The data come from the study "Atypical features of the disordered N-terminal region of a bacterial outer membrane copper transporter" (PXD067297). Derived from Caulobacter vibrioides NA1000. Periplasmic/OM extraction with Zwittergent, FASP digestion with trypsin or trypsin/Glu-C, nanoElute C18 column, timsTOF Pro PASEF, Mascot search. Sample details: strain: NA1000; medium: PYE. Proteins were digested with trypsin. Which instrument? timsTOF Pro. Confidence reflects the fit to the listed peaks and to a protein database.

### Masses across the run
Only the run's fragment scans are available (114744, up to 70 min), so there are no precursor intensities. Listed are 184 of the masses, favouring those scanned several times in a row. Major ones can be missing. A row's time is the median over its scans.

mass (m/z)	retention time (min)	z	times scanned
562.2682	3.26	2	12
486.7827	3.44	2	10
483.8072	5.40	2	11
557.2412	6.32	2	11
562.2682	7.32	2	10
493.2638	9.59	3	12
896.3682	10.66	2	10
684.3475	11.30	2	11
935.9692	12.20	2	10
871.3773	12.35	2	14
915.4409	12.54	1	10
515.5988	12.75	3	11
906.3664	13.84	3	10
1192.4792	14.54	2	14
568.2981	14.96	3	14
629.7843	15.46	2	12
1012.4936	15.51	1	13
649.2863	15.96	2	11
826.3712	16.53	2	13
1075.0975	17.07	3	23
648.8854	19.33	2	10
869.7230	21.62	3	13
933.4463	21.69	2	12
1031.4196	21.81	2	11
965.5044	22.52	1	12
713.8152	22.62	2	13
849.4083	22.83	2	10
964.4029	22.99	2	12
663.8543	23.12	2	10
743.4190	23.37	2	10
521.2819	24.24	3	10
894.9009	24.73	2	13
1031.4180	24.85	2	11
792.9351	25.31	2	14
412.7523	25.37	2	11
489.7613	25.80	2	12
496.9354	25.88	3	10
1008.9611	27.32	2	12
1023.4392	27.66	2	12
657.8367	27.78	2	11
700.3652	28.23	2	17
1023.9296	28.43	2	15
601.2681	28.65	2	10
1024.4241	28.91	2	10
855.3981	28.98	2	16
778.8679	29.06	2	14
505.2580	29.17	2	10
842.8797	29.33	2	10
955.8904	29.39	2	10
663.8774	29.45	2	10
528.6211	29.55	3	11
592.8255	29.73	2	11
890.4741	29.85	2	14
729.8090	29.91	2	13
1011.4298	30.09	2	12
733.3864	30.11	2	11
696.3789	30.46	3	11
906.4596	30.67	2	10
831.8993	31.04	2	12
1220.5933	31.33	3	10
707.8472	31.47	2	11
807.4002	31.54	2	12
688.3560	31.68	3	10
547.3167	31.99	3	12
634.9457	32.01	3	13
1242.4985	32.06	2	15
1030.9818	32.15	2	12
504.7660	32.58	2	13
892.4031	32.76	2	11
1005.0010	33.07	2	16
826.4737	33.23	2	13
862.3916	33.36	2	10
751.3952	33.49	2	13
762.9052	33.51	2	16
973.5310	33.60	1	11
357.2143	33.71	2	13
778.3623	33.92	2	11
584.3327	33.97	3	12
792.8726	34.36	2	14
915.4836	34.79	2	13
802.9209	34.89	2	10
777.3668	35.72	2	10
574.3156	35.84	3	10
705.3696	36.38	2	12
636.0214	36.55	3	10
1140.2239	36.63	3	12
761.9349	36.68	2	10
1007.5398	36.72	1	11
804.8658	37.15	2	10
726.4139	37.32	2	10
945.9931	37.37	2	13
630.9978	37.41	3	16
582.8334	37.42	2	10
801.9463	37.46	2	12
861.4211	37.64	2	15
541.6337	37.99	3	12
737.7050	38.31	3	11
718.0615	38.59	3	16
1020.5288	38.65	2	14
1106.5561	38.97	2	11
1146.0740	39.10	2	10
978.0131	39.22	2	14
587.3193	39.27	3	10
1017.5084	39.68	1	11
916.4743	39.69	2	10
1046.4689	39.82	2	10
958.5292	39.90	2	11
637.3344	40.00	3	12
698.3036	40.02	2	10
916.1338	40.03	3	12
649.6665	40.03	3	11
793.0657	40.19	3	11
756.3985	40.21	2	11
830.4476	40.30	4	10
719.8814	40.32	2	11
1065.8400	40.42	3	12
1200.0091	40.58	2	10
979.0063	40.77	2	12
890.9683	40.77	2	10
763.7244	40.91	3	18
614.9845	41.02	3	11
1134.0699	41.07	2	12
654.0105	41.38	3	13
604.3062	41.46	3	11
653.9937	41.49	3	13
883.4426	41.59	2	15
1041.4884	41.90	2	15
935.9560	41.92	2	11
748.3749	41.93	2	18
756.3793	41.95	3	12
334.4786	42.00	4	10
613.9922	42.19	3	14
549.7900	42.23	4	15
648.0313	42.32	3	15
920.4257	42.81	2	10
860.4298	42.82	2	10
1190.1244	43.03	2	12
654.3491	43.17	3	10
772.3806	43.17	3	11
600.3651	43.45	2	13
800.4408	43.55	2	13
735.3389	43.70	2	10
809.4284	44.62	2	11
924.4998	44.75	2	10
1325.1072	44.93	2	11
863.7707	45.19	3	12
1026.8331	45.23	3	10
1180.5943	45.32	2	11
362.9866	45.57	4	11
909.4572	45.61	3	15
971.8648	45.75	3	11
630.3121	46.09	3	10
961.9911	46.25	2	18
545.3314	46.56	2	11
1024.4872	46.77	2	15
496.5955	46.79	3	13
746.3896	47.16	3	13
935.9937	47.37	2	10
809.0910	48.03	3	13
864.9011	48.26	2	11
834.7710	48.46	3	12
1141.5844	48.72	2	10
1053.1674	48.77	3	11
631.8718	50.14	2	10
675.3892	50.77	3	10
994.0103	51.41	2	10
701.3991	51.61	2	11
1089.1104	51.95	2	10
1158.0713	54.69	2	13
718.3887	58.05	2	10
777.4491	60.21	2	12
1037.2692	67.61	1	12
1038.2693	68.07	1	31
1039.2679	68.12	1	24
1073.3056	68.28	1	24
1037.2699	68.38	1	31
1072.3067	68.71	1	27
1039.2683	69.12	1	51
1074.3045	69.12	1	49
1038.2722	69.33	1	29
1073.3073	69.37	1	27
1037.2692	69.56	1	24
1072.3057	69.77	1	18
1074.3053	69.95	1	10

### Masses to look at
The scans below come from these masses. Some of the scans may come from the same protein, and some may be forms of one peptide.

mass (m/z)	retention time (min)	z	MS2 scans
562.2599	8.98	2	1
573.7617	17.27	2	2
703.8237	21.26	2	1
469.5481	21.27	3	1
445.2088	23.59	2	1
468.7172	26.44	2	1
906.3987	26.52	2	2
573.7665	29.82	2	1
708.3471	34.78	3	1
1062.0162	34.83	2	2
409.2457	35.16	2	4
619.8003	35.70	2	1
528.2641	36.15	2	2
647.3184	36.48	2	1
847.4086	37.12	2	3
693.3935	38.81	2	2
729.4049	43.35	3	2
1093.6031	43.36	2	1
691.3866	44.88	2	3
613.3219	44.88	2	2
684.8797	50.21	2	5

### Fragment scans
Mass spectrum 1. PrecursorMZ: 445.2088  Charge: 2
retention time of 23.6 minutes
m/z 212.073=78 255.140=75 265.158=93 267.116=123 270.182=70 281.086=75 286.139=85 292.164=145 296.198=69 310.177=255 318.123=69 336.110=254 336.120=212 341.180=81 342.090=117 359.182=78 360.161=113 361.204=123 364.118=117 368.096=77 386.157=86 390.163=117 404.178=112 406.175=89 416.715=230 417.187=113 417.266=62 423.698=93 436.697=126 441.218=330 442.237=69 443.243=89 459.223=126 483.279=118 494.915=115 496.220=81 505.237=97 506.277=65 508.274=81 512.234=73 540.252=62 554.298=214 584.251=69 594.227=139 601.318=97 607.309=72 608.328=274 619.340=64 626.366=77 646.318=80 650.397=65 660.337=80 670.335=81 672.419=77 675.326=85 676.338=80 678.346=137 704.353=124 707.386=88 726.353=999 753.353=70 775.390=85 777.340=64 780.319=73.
Candidates:
  YGDLMYK | 95%
Protein: Acyl-CoA dehydrogenase (CCNA_00726, A0A0H3C5E8)
Ion assignments: [(286.139, "internal-GDL"), (292.164, "y2-18"), (310.177, "y2"), (336.120, "b3"), (360.161, "internal-DLM"), (436.697, "precursor-17^2"), (441.218, "y3"), (554.298, "y4"), (726.353, "y6")]

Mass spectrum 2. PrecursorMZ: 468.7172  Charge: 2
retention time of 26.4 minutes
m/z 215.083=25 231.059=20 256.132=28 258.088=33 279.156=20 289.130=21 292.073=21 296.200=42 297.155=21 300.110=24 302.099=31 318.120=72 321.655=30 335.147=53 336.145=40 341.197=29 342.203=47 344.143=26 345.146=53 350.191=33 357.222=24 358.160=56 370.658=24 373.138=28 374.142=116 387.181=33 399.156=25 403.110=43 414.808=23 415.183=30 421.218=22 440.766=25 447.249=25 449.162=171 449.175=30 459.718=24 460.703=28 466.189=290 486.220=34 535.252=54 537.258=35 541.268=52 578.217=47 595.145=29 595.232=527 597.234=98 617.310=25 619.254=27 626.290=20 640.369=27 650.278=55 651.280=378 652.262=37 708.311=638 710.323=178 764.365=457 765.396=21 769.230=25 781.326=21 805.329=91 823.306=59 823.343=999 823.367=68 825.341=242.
Candidates:
  IDIEMC(+57.02)R | 99%
Protein: Acyl-CoA dehydrogenase (CCNA_00726, A0A0H3C5E8)
Ion assignments: [(318.120, "y2-17"), (335.147, "y2"), (342.203, "b3"), (358.160, "internal-DIE"), (449.162, "y3-17"), (459.718, "precursor-18^2"), (466.189, "y3"), (595.232, "y4"), (708.311, "y5"), (805.329, "y6-18"), (823.343, "y6")]

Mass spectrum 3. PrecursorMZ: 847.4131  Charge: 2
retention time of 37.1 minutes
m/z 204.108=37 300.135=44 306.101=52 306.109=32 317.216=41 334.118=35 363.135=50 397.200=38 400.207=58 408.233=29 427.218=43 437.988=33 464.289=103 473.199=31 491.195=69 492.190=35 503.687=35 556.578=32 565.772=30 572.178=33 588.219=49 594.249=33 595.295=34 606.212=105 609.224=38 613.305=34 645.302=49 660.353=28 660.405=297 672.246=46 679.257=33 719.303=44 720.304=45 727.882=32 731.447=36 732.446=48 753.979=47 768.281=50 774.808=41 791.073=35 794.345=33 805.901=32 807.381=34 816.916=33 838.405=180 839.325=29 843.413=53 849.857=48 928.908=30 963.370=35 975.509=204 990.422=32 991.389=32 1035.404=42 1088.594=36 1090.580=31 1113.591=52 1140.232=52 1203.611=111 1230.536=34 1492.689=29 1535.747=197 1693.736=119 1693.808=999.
Candidates:
  SAM(+15.99)GQDIDEAPVFLGK | 99%
Protein: Peptide chain release factor 3 (prfC, A0A0H3C769)
Ion assignments: [(306.109, "b3"), (317.216, "y3"), (363.135, "b4"), (464.289, "y4"), (491.195, "b5"), (588.219, "b6-18"), (606.212, "b6"), (660.405, "y6"), (719.303, "b7"), (731.447, "y7"), (838.405, "precursor-18^2"), (963.370, "b9"), (975.509, "y9"), (1088.594, "y10"), (1203.611, "y11"), (1230.536, "b12"), (1535.747, "y14"), (1693.808, "precursor")]

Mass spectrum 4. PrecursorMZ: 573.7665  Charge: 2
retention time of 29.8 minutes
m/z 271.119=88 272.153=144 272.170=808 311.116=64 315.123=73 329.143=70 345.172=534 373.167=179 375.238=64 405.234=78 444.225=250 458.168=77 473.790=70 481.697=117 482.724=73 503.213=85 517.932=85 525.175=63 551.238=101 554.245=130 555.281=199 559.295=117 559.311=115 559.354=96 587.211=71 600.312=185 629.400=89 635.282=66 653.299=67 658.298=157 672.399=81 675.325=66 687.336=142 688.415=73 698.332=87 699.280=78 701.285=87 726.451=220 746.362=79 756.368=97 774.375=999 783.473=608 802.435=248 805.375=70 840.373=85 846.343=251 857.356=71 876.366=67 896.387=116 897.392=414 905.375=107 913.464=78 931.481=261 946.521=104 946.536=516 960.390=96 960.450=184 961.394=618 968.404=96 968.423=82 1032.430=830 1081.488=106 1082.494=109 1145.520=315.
Candidates:
  WWSSGVGDPR | 99%
Protein: Acyl-CoA dehydrogenase (CCNA_00726, A0A0H3C5E8)
Ion assignments: [(272.153, "y5^2"), (272.170, "y2"), (345.172, "a2"), (373.167, "b2"), (444.225, "y4"), (600.312, "y6"), (687.336, "y7"), (756.368, "y8-18"), (774.375, "y8"), (857.356, "b8-18"), (960.450, "y9")]
Likely co-fragmented peptide: AEYGPQQILK, charge 2, m/z 573.81; its peaks: y5 629.400, y6 726.451, y7 783.473, y8 946.536

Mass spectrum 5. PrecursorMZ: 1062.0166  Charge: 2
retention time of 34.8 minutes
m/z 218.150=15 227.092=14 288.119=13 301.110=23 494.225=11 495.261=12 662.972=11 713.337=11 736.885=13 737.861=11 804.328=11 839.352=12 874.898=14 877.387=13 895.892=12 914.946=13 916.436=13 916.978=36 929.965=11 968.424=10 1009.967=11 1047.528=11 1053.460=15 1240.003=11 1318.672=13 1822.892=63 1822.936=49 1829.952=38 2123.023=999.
Candidates:
  NGEPTSVEPGDKEVSGFVFK | 60%
Protein: Peptide chain release factor 3 (prfC, A0A0H3C769), if the peptide is right
Ion assignments: [(301.110, "b3"), (968.424, "b10"), (1822.936, "y17"), (2123.023, "precursor")]

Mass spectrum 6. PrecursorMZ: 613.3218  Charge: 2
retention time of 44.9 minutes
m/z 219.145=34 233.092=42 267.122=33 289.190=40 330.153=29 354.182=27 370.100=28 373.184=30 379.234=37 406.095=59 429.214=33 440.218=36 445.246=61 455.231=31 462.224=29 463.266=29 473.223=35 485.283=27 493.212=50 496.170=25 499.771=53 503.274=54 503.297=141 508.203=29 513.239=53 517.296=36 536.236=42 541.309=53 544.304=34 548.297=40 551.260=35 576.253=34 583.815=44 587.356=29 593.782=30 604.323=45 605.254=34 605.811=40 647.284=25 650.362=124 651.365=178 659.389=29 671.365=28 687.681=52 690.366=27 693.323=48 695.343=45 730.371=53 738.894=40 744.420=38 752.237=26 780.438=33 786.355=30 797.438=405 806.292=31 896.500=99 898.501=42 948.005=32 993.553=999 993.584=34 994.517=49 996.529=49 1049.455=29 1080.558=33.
Candidates:
  MTPVFFGSALR | 99%
Protein: Peptide chain release factor 3 (prfC, A0A0H3C769)
Ion assignments: [(233.092, "b2"), (330.153, "b3"), (429.214, "b4"), (445.246, "internal-TPVF"), (485.283, "y5-18"), (503.297, "y5"), (604.323, "precursor-18^2"), (650.362, "y6"), (797.438, "y7"), (896.500, "y8"), (993.553, "y9")]

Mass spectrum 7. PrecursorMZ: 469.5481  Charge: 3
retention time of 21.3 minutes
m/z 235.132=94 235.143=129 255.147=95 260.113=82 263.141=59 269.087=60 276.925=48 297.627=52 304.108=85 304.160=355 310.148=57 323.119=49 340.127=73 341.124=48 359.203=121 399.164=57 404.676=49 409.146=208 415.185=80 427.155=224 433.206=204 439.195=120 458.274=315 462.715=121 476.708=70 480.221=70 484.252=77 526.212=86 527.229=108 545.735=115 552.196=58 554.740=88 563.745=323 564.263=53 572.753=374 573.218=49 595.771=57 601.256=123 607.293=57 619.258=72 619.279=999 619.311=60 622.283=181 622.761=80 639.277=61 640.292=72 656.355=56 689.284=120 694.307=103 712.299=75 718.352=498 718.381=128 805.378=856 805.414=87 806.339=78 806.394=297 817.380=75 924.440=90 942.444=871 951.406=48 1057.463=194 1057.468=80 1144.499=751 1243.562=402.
Candidates:
  YVSDHSVWEER | 99%
Protein: Acyl-CoA dehydrogenase (CCNA_00726, A0A0H3C5E8)
Ion assignments: [(235.143, "a2"), (263.141, "b2"), (304.160, "y2"), (310.148, "y4^2"), (340.127, "internal-SDH"), (415.185, "y3-18"), (427.155, "internal-SDHS"), (433.206, "y3"), (439.195, "internal-VSDH"), (462.715, "y7-18^2"), (563.745, "y9-18^2"), (572.753, "y9^2"), (619.279, "y4"), (622.283, "y10^2"), (689.284, "b6"), (718.352, "y5"), (805.378, "y6"), (924.440, "y7-18"), (942.444, "y7"), (1057.468, "y8"), (1144.499, "y9"), (1243.562, "y10")]

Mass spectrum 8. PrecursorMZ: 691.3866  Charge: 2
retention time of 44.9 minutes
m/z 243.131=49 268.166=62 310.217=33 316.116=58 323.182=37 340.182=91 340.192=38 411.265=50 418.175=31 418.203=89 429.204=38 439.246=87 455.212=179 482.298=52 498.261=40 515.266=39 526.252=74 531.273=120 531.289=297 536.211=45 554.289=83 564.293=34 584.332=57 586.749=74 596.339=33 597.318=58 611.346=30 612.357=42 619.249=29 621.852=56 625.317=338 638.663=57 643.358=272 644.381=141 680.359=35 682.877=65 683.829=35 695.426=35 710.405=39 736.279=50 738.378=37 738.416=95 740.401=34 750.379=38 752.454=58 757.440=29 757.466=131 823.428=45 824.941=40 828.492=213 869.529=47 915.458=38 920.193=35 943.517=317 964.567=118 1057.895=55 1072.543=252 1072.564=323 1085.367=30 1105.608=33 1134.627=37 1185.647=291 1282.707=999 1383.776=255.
Candidates:
  VPIEDALLLGEGR | 99%
Protein: Acyl-CoA dehydrogenase (CCNA_00726, A0A0H3C5E8)
Ion assignments: [(310.217, "b3"), (316.116, "internal-EDA"), (418.203, "y4"), (455.212, "internal-PIED"), (526.252, "internal-PIEDA"), (531.289, "y5"), (554.289, "b5"), (584.332, "y11-18^2"), (625.317, "b6"), (644.381, "y6"), (682.877, "precursor-17^2"), (710.405, "a7"), (738.416, "b7"), (757.466, "y7"), (828.492, "y8"), (943.517, "y9"), (964.567, "b9"), (1072.564, "y10"), (1185.647, "y11"), (1282.707, "y12")]

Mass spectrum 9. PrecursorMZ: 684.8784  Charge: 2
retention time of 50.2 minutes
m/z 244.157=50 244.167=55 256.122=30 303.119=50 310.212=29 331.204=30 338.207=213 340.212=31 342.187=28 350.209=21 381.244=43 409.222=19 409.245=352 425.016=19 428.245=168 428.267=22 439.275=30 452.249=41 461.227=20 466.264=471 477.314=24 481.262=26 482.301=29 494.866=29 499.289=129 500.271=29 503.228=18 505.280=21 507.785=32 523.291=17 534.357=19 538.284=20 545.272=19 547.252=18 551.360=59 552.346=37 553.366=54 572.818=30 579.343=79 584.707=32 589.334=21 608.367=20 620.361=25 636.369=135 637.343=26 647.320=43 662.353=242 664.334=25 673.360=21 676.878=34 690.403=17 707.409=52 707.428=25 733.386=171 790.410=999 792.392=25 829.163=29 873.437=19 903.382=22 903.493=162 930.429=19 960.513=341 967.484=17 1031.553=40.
Candidates:
  (-17.03)-QLLAGIGAYAPSPK | 99%
Protein: Peptide chain release factor 3 (prfC, A0A0H3C769)
Ion assignments: [(244.167, "y2"), (310.212, "a3"), (338.207, "b3"), (409.245, "b4"), (428.245, "y4"), (452.249, "y9^2"), (466.264, "b5"), (499.289, "y5"), (572.818, "y12^2"), (579.343, "b6"), (620.361, "y13-18^2"), (636.369, "b7"), (662.353, "y6"), (707.409, "b8"), (733.386, "y7"), (790.410, "y8"), (903.493, "y9"), (960.513, "y10"), (1031.553, "y11")]

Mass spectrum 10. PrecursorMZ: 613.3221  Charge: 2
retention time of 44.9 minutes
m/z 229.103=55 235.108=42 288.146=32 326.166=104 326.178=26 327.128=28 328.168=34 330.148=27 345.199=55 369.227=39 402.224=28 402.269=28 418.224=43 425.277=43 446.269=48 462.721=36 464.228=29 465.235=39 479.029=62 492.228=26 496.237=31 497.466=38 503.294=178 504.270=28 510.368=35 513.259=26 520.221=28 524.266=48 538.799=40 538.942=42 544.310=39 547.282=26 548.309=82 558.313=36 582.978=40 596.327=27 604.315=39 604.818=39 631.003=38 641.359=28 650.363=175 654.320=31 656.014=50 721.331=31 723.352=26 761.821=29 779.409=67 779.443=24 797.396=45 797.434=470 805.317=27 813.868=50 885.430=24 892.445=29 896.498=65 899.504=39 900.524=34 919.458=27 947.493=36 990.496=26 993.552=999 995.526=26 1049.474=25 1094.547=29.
Same precursor as scan 6 and at about the same time. Shared peaks include that scan's b3, y5, y6, y7, y8 and y9.
Candidates:
  MTPVFFGSALR | 99%
Protein: Peptide chain release factor 3 (prfC, A0A0H3C769)
Ion assignments: [(330.148, "b3"), (446.269, "y4"), (503.294, "y5"), (538.799, "y10-18^2"), (604.315, "precursor-18^2"), (604.818, "precursor-18^2 isotope"), (650.363, "y6"), (723.352, "b6"), (797.434, "y7"), (896.498, "y8"), (993.552, "y9")]

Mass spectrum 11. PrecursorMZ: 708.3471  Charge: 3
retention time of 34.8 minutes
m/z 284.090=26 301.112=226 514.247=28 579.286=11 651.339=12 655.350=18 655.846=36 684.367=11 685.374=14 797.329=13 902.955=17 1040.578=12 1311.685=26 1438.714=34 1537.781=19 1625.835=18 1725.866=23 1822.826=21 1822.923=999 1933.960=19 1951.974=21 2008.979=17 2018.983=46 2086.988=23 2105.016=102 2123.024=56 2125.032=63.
Candidates:
  NGEPTSVEPGDKEVSGFVFK | 90%
Protein: Peptide chain release factor 3 (prfC, A0A0H3C769)
Ion assignments: [(284.090, "b3-17"), (301.112, "b3"), (514.247, "internal-PTSVE"), (655.350, "y12^2"), (684.367, "y6"), (797.329, "b8-17"), (902.955, "y17-18^2"), (1040.578, "y9"), (1438.714, "y13"), (1537.781, "y14"), (1725.866, "y16"), (1822.923, "y17"), (1933.960, "y18-18"), (1951.974, "y18"), (2008.979, "y19"), (2123.024, "precursor")]

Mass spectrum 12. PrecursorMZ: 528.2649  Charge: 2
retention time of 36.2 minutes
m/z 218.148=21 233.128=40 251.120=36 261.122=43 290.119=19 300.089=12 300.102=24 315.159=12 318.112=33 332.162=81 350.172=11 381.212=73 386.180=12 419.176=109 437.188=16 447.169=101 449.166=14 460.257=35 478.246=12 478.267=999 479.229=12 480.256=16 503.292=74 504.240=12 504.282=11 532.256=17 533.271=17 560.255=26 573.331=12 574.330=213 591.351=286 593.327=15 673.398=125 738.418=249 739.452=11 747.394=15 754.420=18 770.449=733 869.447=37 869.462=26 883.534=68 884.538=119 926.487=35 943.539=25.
Candidates:
  EGMFIPYAK | 99%
Protein: Peptide chain release factor 3 (prfC, A0A0H3C769)
Ion assignments: [(218.148, "y2"), (233.128, "internal-PY-28"), (261.122, "internal-PY"), (290.119, "a3"), (300.102, "b3-18"), (318.112, "b3"), (332.162, "internal-PYA"), (381.212, "y3"), (447.169, "b4-18"), (460.257, "y4-18"), (478.267, "y4"), (560.255, "b5-18"), (574.330, "y5-17"), (591.351, "y5"), (738.418, "y6"), (869.462, "y7"), (926.487, "y8")]
Likely co-fragmented peptide: AVLPVAGLGTR, charge 2, m/z 527.32; its peaks: y5 503.292, y7 673.398, y8 770.449, y9 883.534

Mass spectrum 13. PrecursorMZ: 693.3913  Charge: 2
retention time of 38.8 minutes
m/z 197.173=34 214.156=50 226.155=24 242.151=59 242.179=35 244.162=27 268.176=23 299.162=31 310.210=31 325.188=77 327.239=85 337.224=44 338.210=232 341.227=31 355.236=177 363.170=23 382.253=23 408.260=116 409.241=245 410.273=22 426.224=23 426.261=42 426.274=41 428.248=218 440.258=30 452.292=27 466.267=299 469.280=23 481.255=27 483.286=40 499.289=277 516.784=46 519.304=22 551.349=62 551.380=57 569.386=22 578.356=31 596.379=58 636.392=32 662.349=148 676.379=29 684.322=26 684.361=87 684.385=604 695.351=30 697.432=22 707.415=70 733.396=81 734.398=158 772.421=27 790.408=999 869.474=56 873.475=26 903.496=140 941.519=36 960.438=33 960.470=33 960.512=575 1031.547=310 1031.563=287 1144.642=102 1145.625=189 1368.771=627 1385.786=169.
Relative to scan 9, this peptide measures about 17.03 Da heavier. The peaks in common include scan 9's y4, y5, y6, y7, y8, y9, y10 and y11. Moved by the same mass: scan 9's b3 to 355.236, b4 to 426.274, b5 to 483.286, b6 to 596.379.
Candidates:
  QLLAGIGAYAPSPK | 99%
Protein: Peptide chain release factor 3 (prfC, A0A0H3C769)
Ion assignments: [(214.156, "a2"), (226.155, "y2-18"), (242.151, "b2"), (244.162, "y2"), (327.239, "a3"), (337.224, "b3-18"), (338.210, "b3-17"), (355.236, "b3"), (363.170, "internal-GAYA"), (408.260, "b4-18"), (409.241, "b4-17"), (426.274, "b4"), (428.248, "y4"), (466.267, "b5-17"), (483.286, "b5"), (499.289, "y5"), (578.356, "b6-18"), (596.379, "b6"), (662.349, "y6"), (684.385, "precursor-18^2"), (707.415, "b8-17"), (733.396, "y7"), (790.408, "y8"), (869.474, "b9-18"), (903.496, "y9"), (941.519, "b10-17"), (960.512, "y10"), (1031.547, "y11"), (1144.642, "y12"), (1385.786, "precursor")]

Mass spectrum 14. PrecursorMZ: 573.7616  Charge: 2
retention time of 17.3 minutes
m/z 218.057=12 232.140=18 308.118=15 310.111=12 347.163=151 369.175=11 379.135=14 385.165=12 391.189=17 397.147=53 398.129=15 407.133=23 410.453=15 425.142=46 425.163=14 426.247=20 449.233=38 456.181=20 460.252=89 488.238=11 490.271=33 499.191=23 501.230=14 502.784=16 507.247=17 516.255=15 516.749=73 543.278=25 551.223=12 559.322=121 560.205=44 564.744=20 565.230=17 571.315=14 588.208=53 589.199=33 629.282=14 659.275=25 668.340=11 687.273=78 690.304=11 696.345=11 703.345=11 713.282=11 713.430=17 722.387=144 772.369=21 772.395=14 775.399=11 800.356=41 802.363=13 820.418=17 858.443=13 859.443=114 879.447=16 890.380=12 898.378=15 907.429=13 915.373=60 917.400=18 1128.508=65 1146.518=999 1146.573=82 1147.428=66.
Candidates:
  DGDHYVIN(+0.98)GR | 99%
Protein: Acyl-CoA dehydrogenase (CCNA_00726, A0A0H3C5E8)
Ion assignments: [(232.140, "y2"), (347.163, "y3"), (397.147, "a4"), (407.133, "b4-18"), (425.142, "b4"), (460.252, "y4"), (507.247, "y9-18^2"), (516.255, "y9^2"), (559.322, "y5"), (588.208, "b5"), (659.275, "a6"), (687.273, "b6"), (722.387, "y6"), (800.356, "b7"), (859.443, "y7"), (915.373, "b8"), (1146.518, "precursor")]

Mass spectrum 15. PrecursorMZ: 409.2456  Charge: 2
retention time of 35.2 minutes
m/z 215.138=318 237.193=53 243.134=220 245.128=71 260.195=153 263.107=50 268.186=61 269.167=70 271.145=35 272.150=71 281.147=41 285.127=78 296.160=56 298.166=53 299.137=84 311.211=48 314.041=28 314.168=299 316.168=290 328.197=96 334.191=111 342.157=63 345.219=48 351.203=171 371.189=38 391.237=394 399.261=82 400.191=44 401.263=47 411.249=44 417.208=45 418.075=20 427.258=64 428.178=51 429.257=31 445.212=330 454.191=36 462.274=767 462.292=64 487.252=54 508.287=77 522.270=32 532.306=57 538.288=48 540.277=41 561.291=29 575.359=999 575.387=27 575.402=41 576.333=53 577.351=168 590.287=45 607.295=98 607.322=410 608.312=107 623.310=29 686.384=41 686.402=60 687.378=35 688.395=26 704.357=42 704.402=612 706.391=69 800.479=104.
Candidates:
  LEIAMIK | 99%
Protein: Acyl-CoA dehydrogenase (CCNA_00726, A0A0H3C5E8)
Ion assignments: [(215.138, "a2"), (243.134, "b2"), (260.195, "y2"), (316.168, "internal-IAM"), (391.237, "y3"), (399.261, "a4"), (427.258, "b4"), (445.212, "internal-EIAM"), (462.274, "y4"), (575.359, "y5"), (686.384, "y6-18"), (687.378, "y6-17"), (704.402, "y6")]

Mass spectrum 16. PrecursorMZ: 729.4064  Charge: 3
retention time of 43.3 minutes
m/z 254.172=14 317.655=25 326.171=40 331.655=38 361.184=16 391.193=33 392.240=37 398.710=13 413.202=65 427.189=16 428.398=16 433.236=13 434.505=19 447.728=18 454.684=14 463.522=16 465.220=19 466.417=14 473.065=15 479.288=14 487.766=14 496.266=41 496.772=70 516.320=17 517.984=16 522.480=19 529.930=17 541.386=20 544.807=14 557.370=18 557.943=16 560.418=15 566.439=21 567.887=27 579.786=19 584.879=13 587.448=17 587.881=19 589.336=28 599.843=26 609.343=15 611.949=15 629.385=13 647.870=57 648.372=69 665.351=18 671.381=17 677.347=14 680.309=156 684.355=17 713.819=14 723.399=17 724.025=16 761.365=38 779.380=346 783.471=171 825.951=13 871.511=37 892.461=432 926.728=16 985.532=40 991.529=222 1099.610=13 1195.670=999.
Candidates:
  HAQQSQVLVPLDSPGIEIVR | 90%
Protein: Acyl-CoA dehydrogenase (CCNA_00726, A0A0H3C5E8)
Ion assignments: [(326.171, "internal-PLD"), (331.655, "b6-18^2"), (392.240, "y7^2"), (413.202, "internal-PLDS"), (465.220, "b4"), (496.266, "b9^2"), (516.320, "y4"), (589.336, "y11-18^2"), (647.870, "y12^2"), (648.372, "y12^2 isotope"), (680.309, "b6"), (723.399, "precursor-18^3"), (761.365, "b7-18"), (779.380, "b7"), (783.471, "y7"), (892.461, "b8"), (985.532, "y9"), (991.529, "b9"), (1195.670, "y11")]

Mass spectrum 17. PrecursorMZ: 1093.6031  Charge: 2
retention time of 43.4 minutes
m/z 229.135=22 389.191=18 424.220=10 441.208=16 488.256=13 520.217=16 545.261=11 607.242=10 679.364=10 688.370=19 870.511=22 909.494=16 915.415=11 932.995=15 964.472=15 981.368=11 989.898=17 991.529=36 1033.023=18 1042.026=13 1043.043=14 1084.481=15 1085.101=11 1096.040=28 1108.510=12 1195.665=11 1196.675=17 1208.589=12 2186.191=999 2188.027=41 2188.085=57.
Candidates:
  HAQQSQVLVPLDSPGIEIVR | 60%
Protein: Acyl-CoA dehydrogenase (CCNA_00726, A0A0H3C5E8), if the peptide is right
Ion assignments: [(870.511, "y8"), (991.529, "b9"), (1085.101, "precursor-17^2"), (1195.665, "y11"), (2186.191, "precursor")]

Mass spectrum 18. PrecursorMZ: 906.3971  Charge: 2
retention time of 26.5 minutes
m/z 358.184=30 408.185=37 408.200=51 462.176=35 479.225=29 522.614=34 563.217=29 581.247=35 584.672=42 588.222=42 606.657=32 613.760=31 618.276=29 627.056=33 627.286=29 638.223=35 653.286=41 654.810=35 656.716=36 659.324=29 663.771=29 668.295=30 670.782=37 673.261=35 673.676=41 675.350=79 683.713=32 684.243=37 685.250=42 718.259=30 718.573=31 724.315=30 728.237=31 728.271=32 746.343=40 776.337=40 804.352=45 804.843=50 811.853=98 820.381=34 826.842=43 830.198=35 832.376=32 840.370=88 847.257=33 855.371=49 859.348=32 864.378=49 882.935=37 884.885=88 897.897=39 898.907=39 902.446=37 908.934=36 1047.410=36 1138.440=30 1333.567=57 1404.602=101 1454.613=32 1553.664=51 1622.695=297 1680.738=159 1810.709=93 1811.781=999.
Candidates:
  TGGAADDEGHPEPVAFAGN | 85%
Protein: Peptide chain release factor 3 (prfC, A0A0H3C769)
Ion assignments: [(408.185, "y4"), (479.225, "y5"), (588.222, "b7"), (675.350, "y7"), (776.337, "b16^2"), (811.853, "b17^2"), (840.370, "b18^2"), (897.897, "precursor-17^2"), (1333.567, "b14"), (1404.602, "b15"), (1454.613, "y14"), (1622.695, "b17"), (1811.781, "precursor")]

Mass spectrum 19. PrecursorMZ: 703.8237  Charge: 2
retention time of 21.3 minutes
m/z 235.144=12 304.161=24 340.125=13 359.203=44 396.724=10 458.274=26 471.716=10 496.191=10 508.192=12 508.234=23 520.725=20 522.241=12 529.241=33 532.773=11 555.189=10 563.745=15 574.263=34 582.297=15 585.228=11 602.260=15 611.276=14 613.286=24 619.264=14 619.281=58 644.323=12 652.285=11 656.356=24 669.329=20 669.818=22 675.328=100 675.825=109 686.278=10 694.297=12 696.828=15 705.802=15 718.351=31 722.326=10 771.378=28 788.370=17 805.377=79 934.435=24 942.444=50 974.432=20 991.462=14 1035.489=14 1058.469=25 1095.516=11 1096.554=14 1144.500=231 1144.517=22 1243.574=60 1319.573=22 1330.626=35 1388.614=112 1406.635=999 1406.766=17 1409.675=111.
The same neutral mass as scan 7, at another charge and at about the same time. The peaks in common include scan 7's y2, y4, y5, y6, y7, y9 and y10.
Candidates:
  YVSDHSVWEER | 99%
Protein: Acyl-CoA dehydrogenase (CCNA_00726, A0A0H3C5E8)
Ion assignments: [(235.144, "a2"), (304.161, "y2"), (340.125, "internal-SDH"), (520.725, "y8-17^2"), (529.241, "y8^2"), (563.745, "y9-18^2"), (574.263, "a5"), (602.260, "b5"), (613.286, "y10-18^2"), (619.281, "y4"), (718.351, "y5"), (788.370, "b7"), (805.377, "y6"), (942.444, "y7"), (974.432, "b8"), (1144.500, "y9"), (1243.574, "y10"), (1406.635, "precursor")]

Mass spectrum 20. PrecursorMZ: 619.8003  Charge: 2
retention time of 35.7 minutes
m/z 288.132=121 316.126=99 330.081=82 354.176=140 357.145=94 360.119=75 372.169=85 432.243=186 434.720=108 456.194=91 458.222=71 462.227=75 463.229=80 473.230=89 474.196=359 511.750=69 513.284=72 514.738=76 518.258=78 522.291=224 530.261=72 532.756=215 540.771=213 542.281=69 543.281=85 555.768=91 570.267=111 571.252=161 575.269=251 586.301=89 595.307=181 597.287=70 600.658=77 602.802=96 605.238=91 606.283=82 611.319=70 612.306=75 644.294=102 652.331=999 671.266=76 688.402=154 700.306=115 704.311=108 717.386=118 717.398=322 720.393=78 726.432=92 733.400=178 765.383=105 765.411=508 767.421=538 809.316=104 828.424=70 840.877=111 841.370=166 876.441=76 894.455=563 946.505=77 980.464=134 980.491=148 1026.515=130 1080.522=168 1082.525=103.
Candidates:
  SAWEIGYVADK | 90%
Protein: Peptide chain release factor 3 (prfC, A0A0H3C769)
Ion assignments: [(432.243, "y4"), (474.196, "b4"), (540.771, "y9^2"), (595.307, "y5"), (644.294, "b6"), (652.331, "y6"), (765.411, "y7"), (876.441, "y8-18"), (894.455, "y8"), (1080.522, "y9")]

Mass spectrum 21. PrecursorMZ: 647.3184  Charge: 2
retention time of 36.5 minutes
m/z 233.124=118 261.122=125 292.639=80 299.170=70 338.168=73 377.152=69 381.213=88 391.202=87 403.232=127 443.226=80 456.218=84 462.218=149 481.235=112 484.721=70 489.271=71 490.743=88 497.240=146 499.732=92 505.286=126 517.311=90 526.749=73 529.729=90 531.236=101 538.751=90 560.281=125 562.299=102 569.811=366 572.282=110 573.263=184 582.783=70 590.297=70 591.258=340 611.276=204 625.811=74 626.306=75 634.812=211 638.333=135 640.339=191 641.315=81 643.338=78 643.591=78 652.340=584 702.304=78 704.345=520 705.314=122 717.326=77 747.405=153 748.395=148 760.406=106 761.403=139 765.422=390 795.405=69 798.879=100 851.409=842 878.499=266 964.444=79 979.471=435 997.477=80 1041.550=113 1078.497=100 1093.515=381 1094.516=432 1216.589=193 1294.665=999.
Candidates:
  SINQFLEDAEK | 99%
Protein: Peptide chain release factor 3 (prfC, A0A0H3C769)
Ion assignments: [(443.226, "b4"), (462.218, "y4"), (481.235, "y8-18^2"), (538.751, "y9-17^2"), (562.299, "a5"), (572.282, "b5-18"), (573.263, "b5-17"), (590.297, "b5"), (591.258, "y5"), (704.345, "y6"), (851.409, "y7"), (979.471, "y8"), (1093.515, "y9"), (1094.516, "y9 isotope")]

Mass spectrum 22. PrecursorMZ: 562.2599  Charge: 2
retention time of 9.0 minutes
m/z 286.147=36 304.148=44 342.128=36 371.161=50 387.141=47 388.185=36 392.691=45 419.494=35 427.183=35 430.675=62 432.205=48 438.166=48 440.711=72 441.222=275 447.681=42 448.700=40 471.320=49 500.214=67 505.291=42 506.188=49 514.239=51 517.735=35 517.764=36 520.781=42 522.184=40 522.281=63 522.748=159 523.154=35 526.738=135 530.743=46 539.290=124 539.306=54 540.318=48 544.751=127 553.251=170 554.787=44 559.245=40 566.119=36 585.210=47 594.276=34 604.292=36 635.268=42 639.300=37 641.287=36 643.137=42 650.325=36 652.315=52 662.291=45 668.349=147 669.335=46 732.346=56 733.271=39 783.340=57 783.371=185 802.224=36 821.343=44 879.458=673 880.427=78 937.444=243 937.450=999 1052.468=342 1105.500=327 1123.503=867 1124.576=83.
Candidates:
  ADGPDEVHQR | 99%
Protein: Acyl-CoA dehydrogenase (CCNA_00726, A0A0H3C5E8)
Ion assignments: [(286.147, "y2-17"), (342.128, "internal-PDE"), (432.205, "y7-17^2"), (438.166, "b5-18"), (440.711, "y7^2"), (517.735, "y9-18^2"), (522.281, "y4-17"), (526.738, "y9^2"), (539.306, "y4"), (553.251, "precursor-18^2"), (585.210, "b6"), (650.325, "y5-18"), (668.349, "y5"), (783.371, "y6"), (821.343, "b8"), (880.427, "y7"), (937.450, "y8"), (1052.468, "y9"), (1123.503, "precursor")]

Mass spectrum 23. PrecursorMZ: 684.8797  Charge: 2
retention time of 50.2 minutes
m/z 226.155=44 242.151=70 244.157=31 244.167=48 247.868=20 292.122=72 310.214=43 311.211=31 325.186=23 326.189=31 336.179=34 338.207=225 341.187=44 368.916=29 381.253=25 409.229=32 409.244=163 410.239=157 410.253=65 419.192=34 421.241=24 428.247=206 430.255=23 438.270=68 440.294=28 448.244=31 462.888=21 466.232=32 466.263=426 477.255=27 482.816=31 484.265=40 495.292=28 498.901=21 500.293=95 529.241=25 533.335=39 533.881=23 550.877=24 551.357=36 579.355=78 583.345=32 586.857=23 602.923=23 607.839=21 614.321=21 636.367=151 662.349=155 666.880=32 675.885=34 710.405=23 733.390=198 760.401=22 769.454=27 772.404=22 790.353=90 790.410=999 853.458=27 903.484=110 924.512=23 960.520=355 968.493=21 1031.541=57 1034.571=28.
Same precursor as scan 9 and at about the same time. The peaks in common include that scan's y2, y4, y6, y7, y8, y9, y10 and y11.
Candidates:
  (-17.03)-QLLAGIGAYAPSPK | 99%
Protein: Peptide chain release factor 3 (prfC, A0A0H3C769)
Ion assignments: [(226.155, "y2-18"), (242.151, "internal-LAG"), (244.167, "y2"), (310.214, "a3"), (338.207, "b3"), (409.244, "b4"), (410.239, "y4-18"), (419.192, "internal-YAPS"), (428.247, "y4"), (438.270, "a5"), (466.263, "b5"), (551.357, "a6"), (579.355, "b6"), (636.367, "b7"), (662.349, "y6"), (675.885, "precursor-18^2"), (733.390, "y7"), (772.404, "y8-18"), (790.410, "y8"), (853.458, "b9-17"), (903.484, "y9"), (960.520, "y10"), (1031.541, "y11")]

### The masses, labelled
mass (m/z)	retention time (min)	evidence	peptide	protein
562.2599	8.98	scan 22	ADGPDEVHQR	Acyl-CoA dehydrogenase (A0A0H3C5E8)
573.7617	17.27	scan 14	DGDHYVIN(+0.98)GR	Acyl-CoA dehydrogenase (A0A0H3C5E8)
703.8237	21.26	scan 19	YVSDHSVWEER	Acyl-CoA dehydrogenase (A0A0H3C5E8)
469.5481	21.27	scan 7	YVSDHSVWEER	Acyl-CoA dehydrogenase (A0A0H3C5E8)
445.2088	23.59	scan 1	YGDLMYK	Acyl-CoA dehydrogenase (A0A0H3C5E8)
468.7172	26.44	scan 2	IDIEMC(+57.02)R	Acyl-CoA dehydrogenase (A0A0H3C5E8)
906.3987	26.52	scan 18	TGGAADDEGHPEPVAFAGN	prfC
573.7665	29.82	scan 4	WWSSGVGDPR	Acyl-CoA dehydrogenase (A0A0H3C5E8)
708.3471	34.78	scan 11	NGEPTSVEPGDKEVSGFVFK	prfC
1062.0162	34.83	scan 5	NGEPTSVEPGDKEVSGFVFK (uncertain)	prfC, if the peptide is right
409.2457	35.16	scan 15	LEIAMIK	Acyl-CoA dehydrogenase (A0A0H3C5E8)
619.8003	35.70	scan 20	SAWEIGYVADK	prfC
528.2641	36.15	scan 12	EGMFIPYAK	prfC
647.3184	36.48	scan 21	SINQFLEDAEK	prfC
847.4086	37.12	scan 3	SAM(+15.99)GQDIDEAPVFLGK	prfC
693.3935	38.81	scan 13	QLLAGIGAYAPSPK	prfC
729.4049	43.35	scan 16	HAQQSQVLVPLDSPGIEIVR	Acyl-CoA dehydrogenase (A0A0H3C5E8)
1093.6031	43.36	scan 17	HAQQSQVLVPLDSPGIEIVR (uncertain)	Acyl-CoA dehydrogenase (A0A0H3C5E8), if the peptide is right
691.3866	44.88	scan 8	VPIEDALLLGEGR	Acyl-CoA dehydrogenase (A0A0H3C5E8)
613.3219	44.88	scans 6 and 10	MTPVFFGSALR	prfC
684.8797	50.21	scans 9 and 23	(-17.03)-QLLAGIGAYAPSPK	prfC

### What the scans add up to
- Scans 1, 2, 4, 7, 8, 14, 15, 16, 19 and 22: 9 peptides of Acyl-CoA dehydrogenase (CCNA_00726, A0A0H3C5E8). These scans cover residues 168-177, 179-188, 206-225, 249-261, 305-315, 321-327, 347-353, 395-404 and 414-420 of its 435 residues. Scan 17 may belong here too.
- Scans 3, 6, 9, 10, 11, 12, 13, 18, 20, 21 and 23: 8 peptides of Peptide chain release factor 3 (prfC, A0A0H3C769). These scans cover residues 186-194, 196-225, 252-262, 268-281, 288-307 and 495-521 of its 534 residues. Scan 5 may belong here too.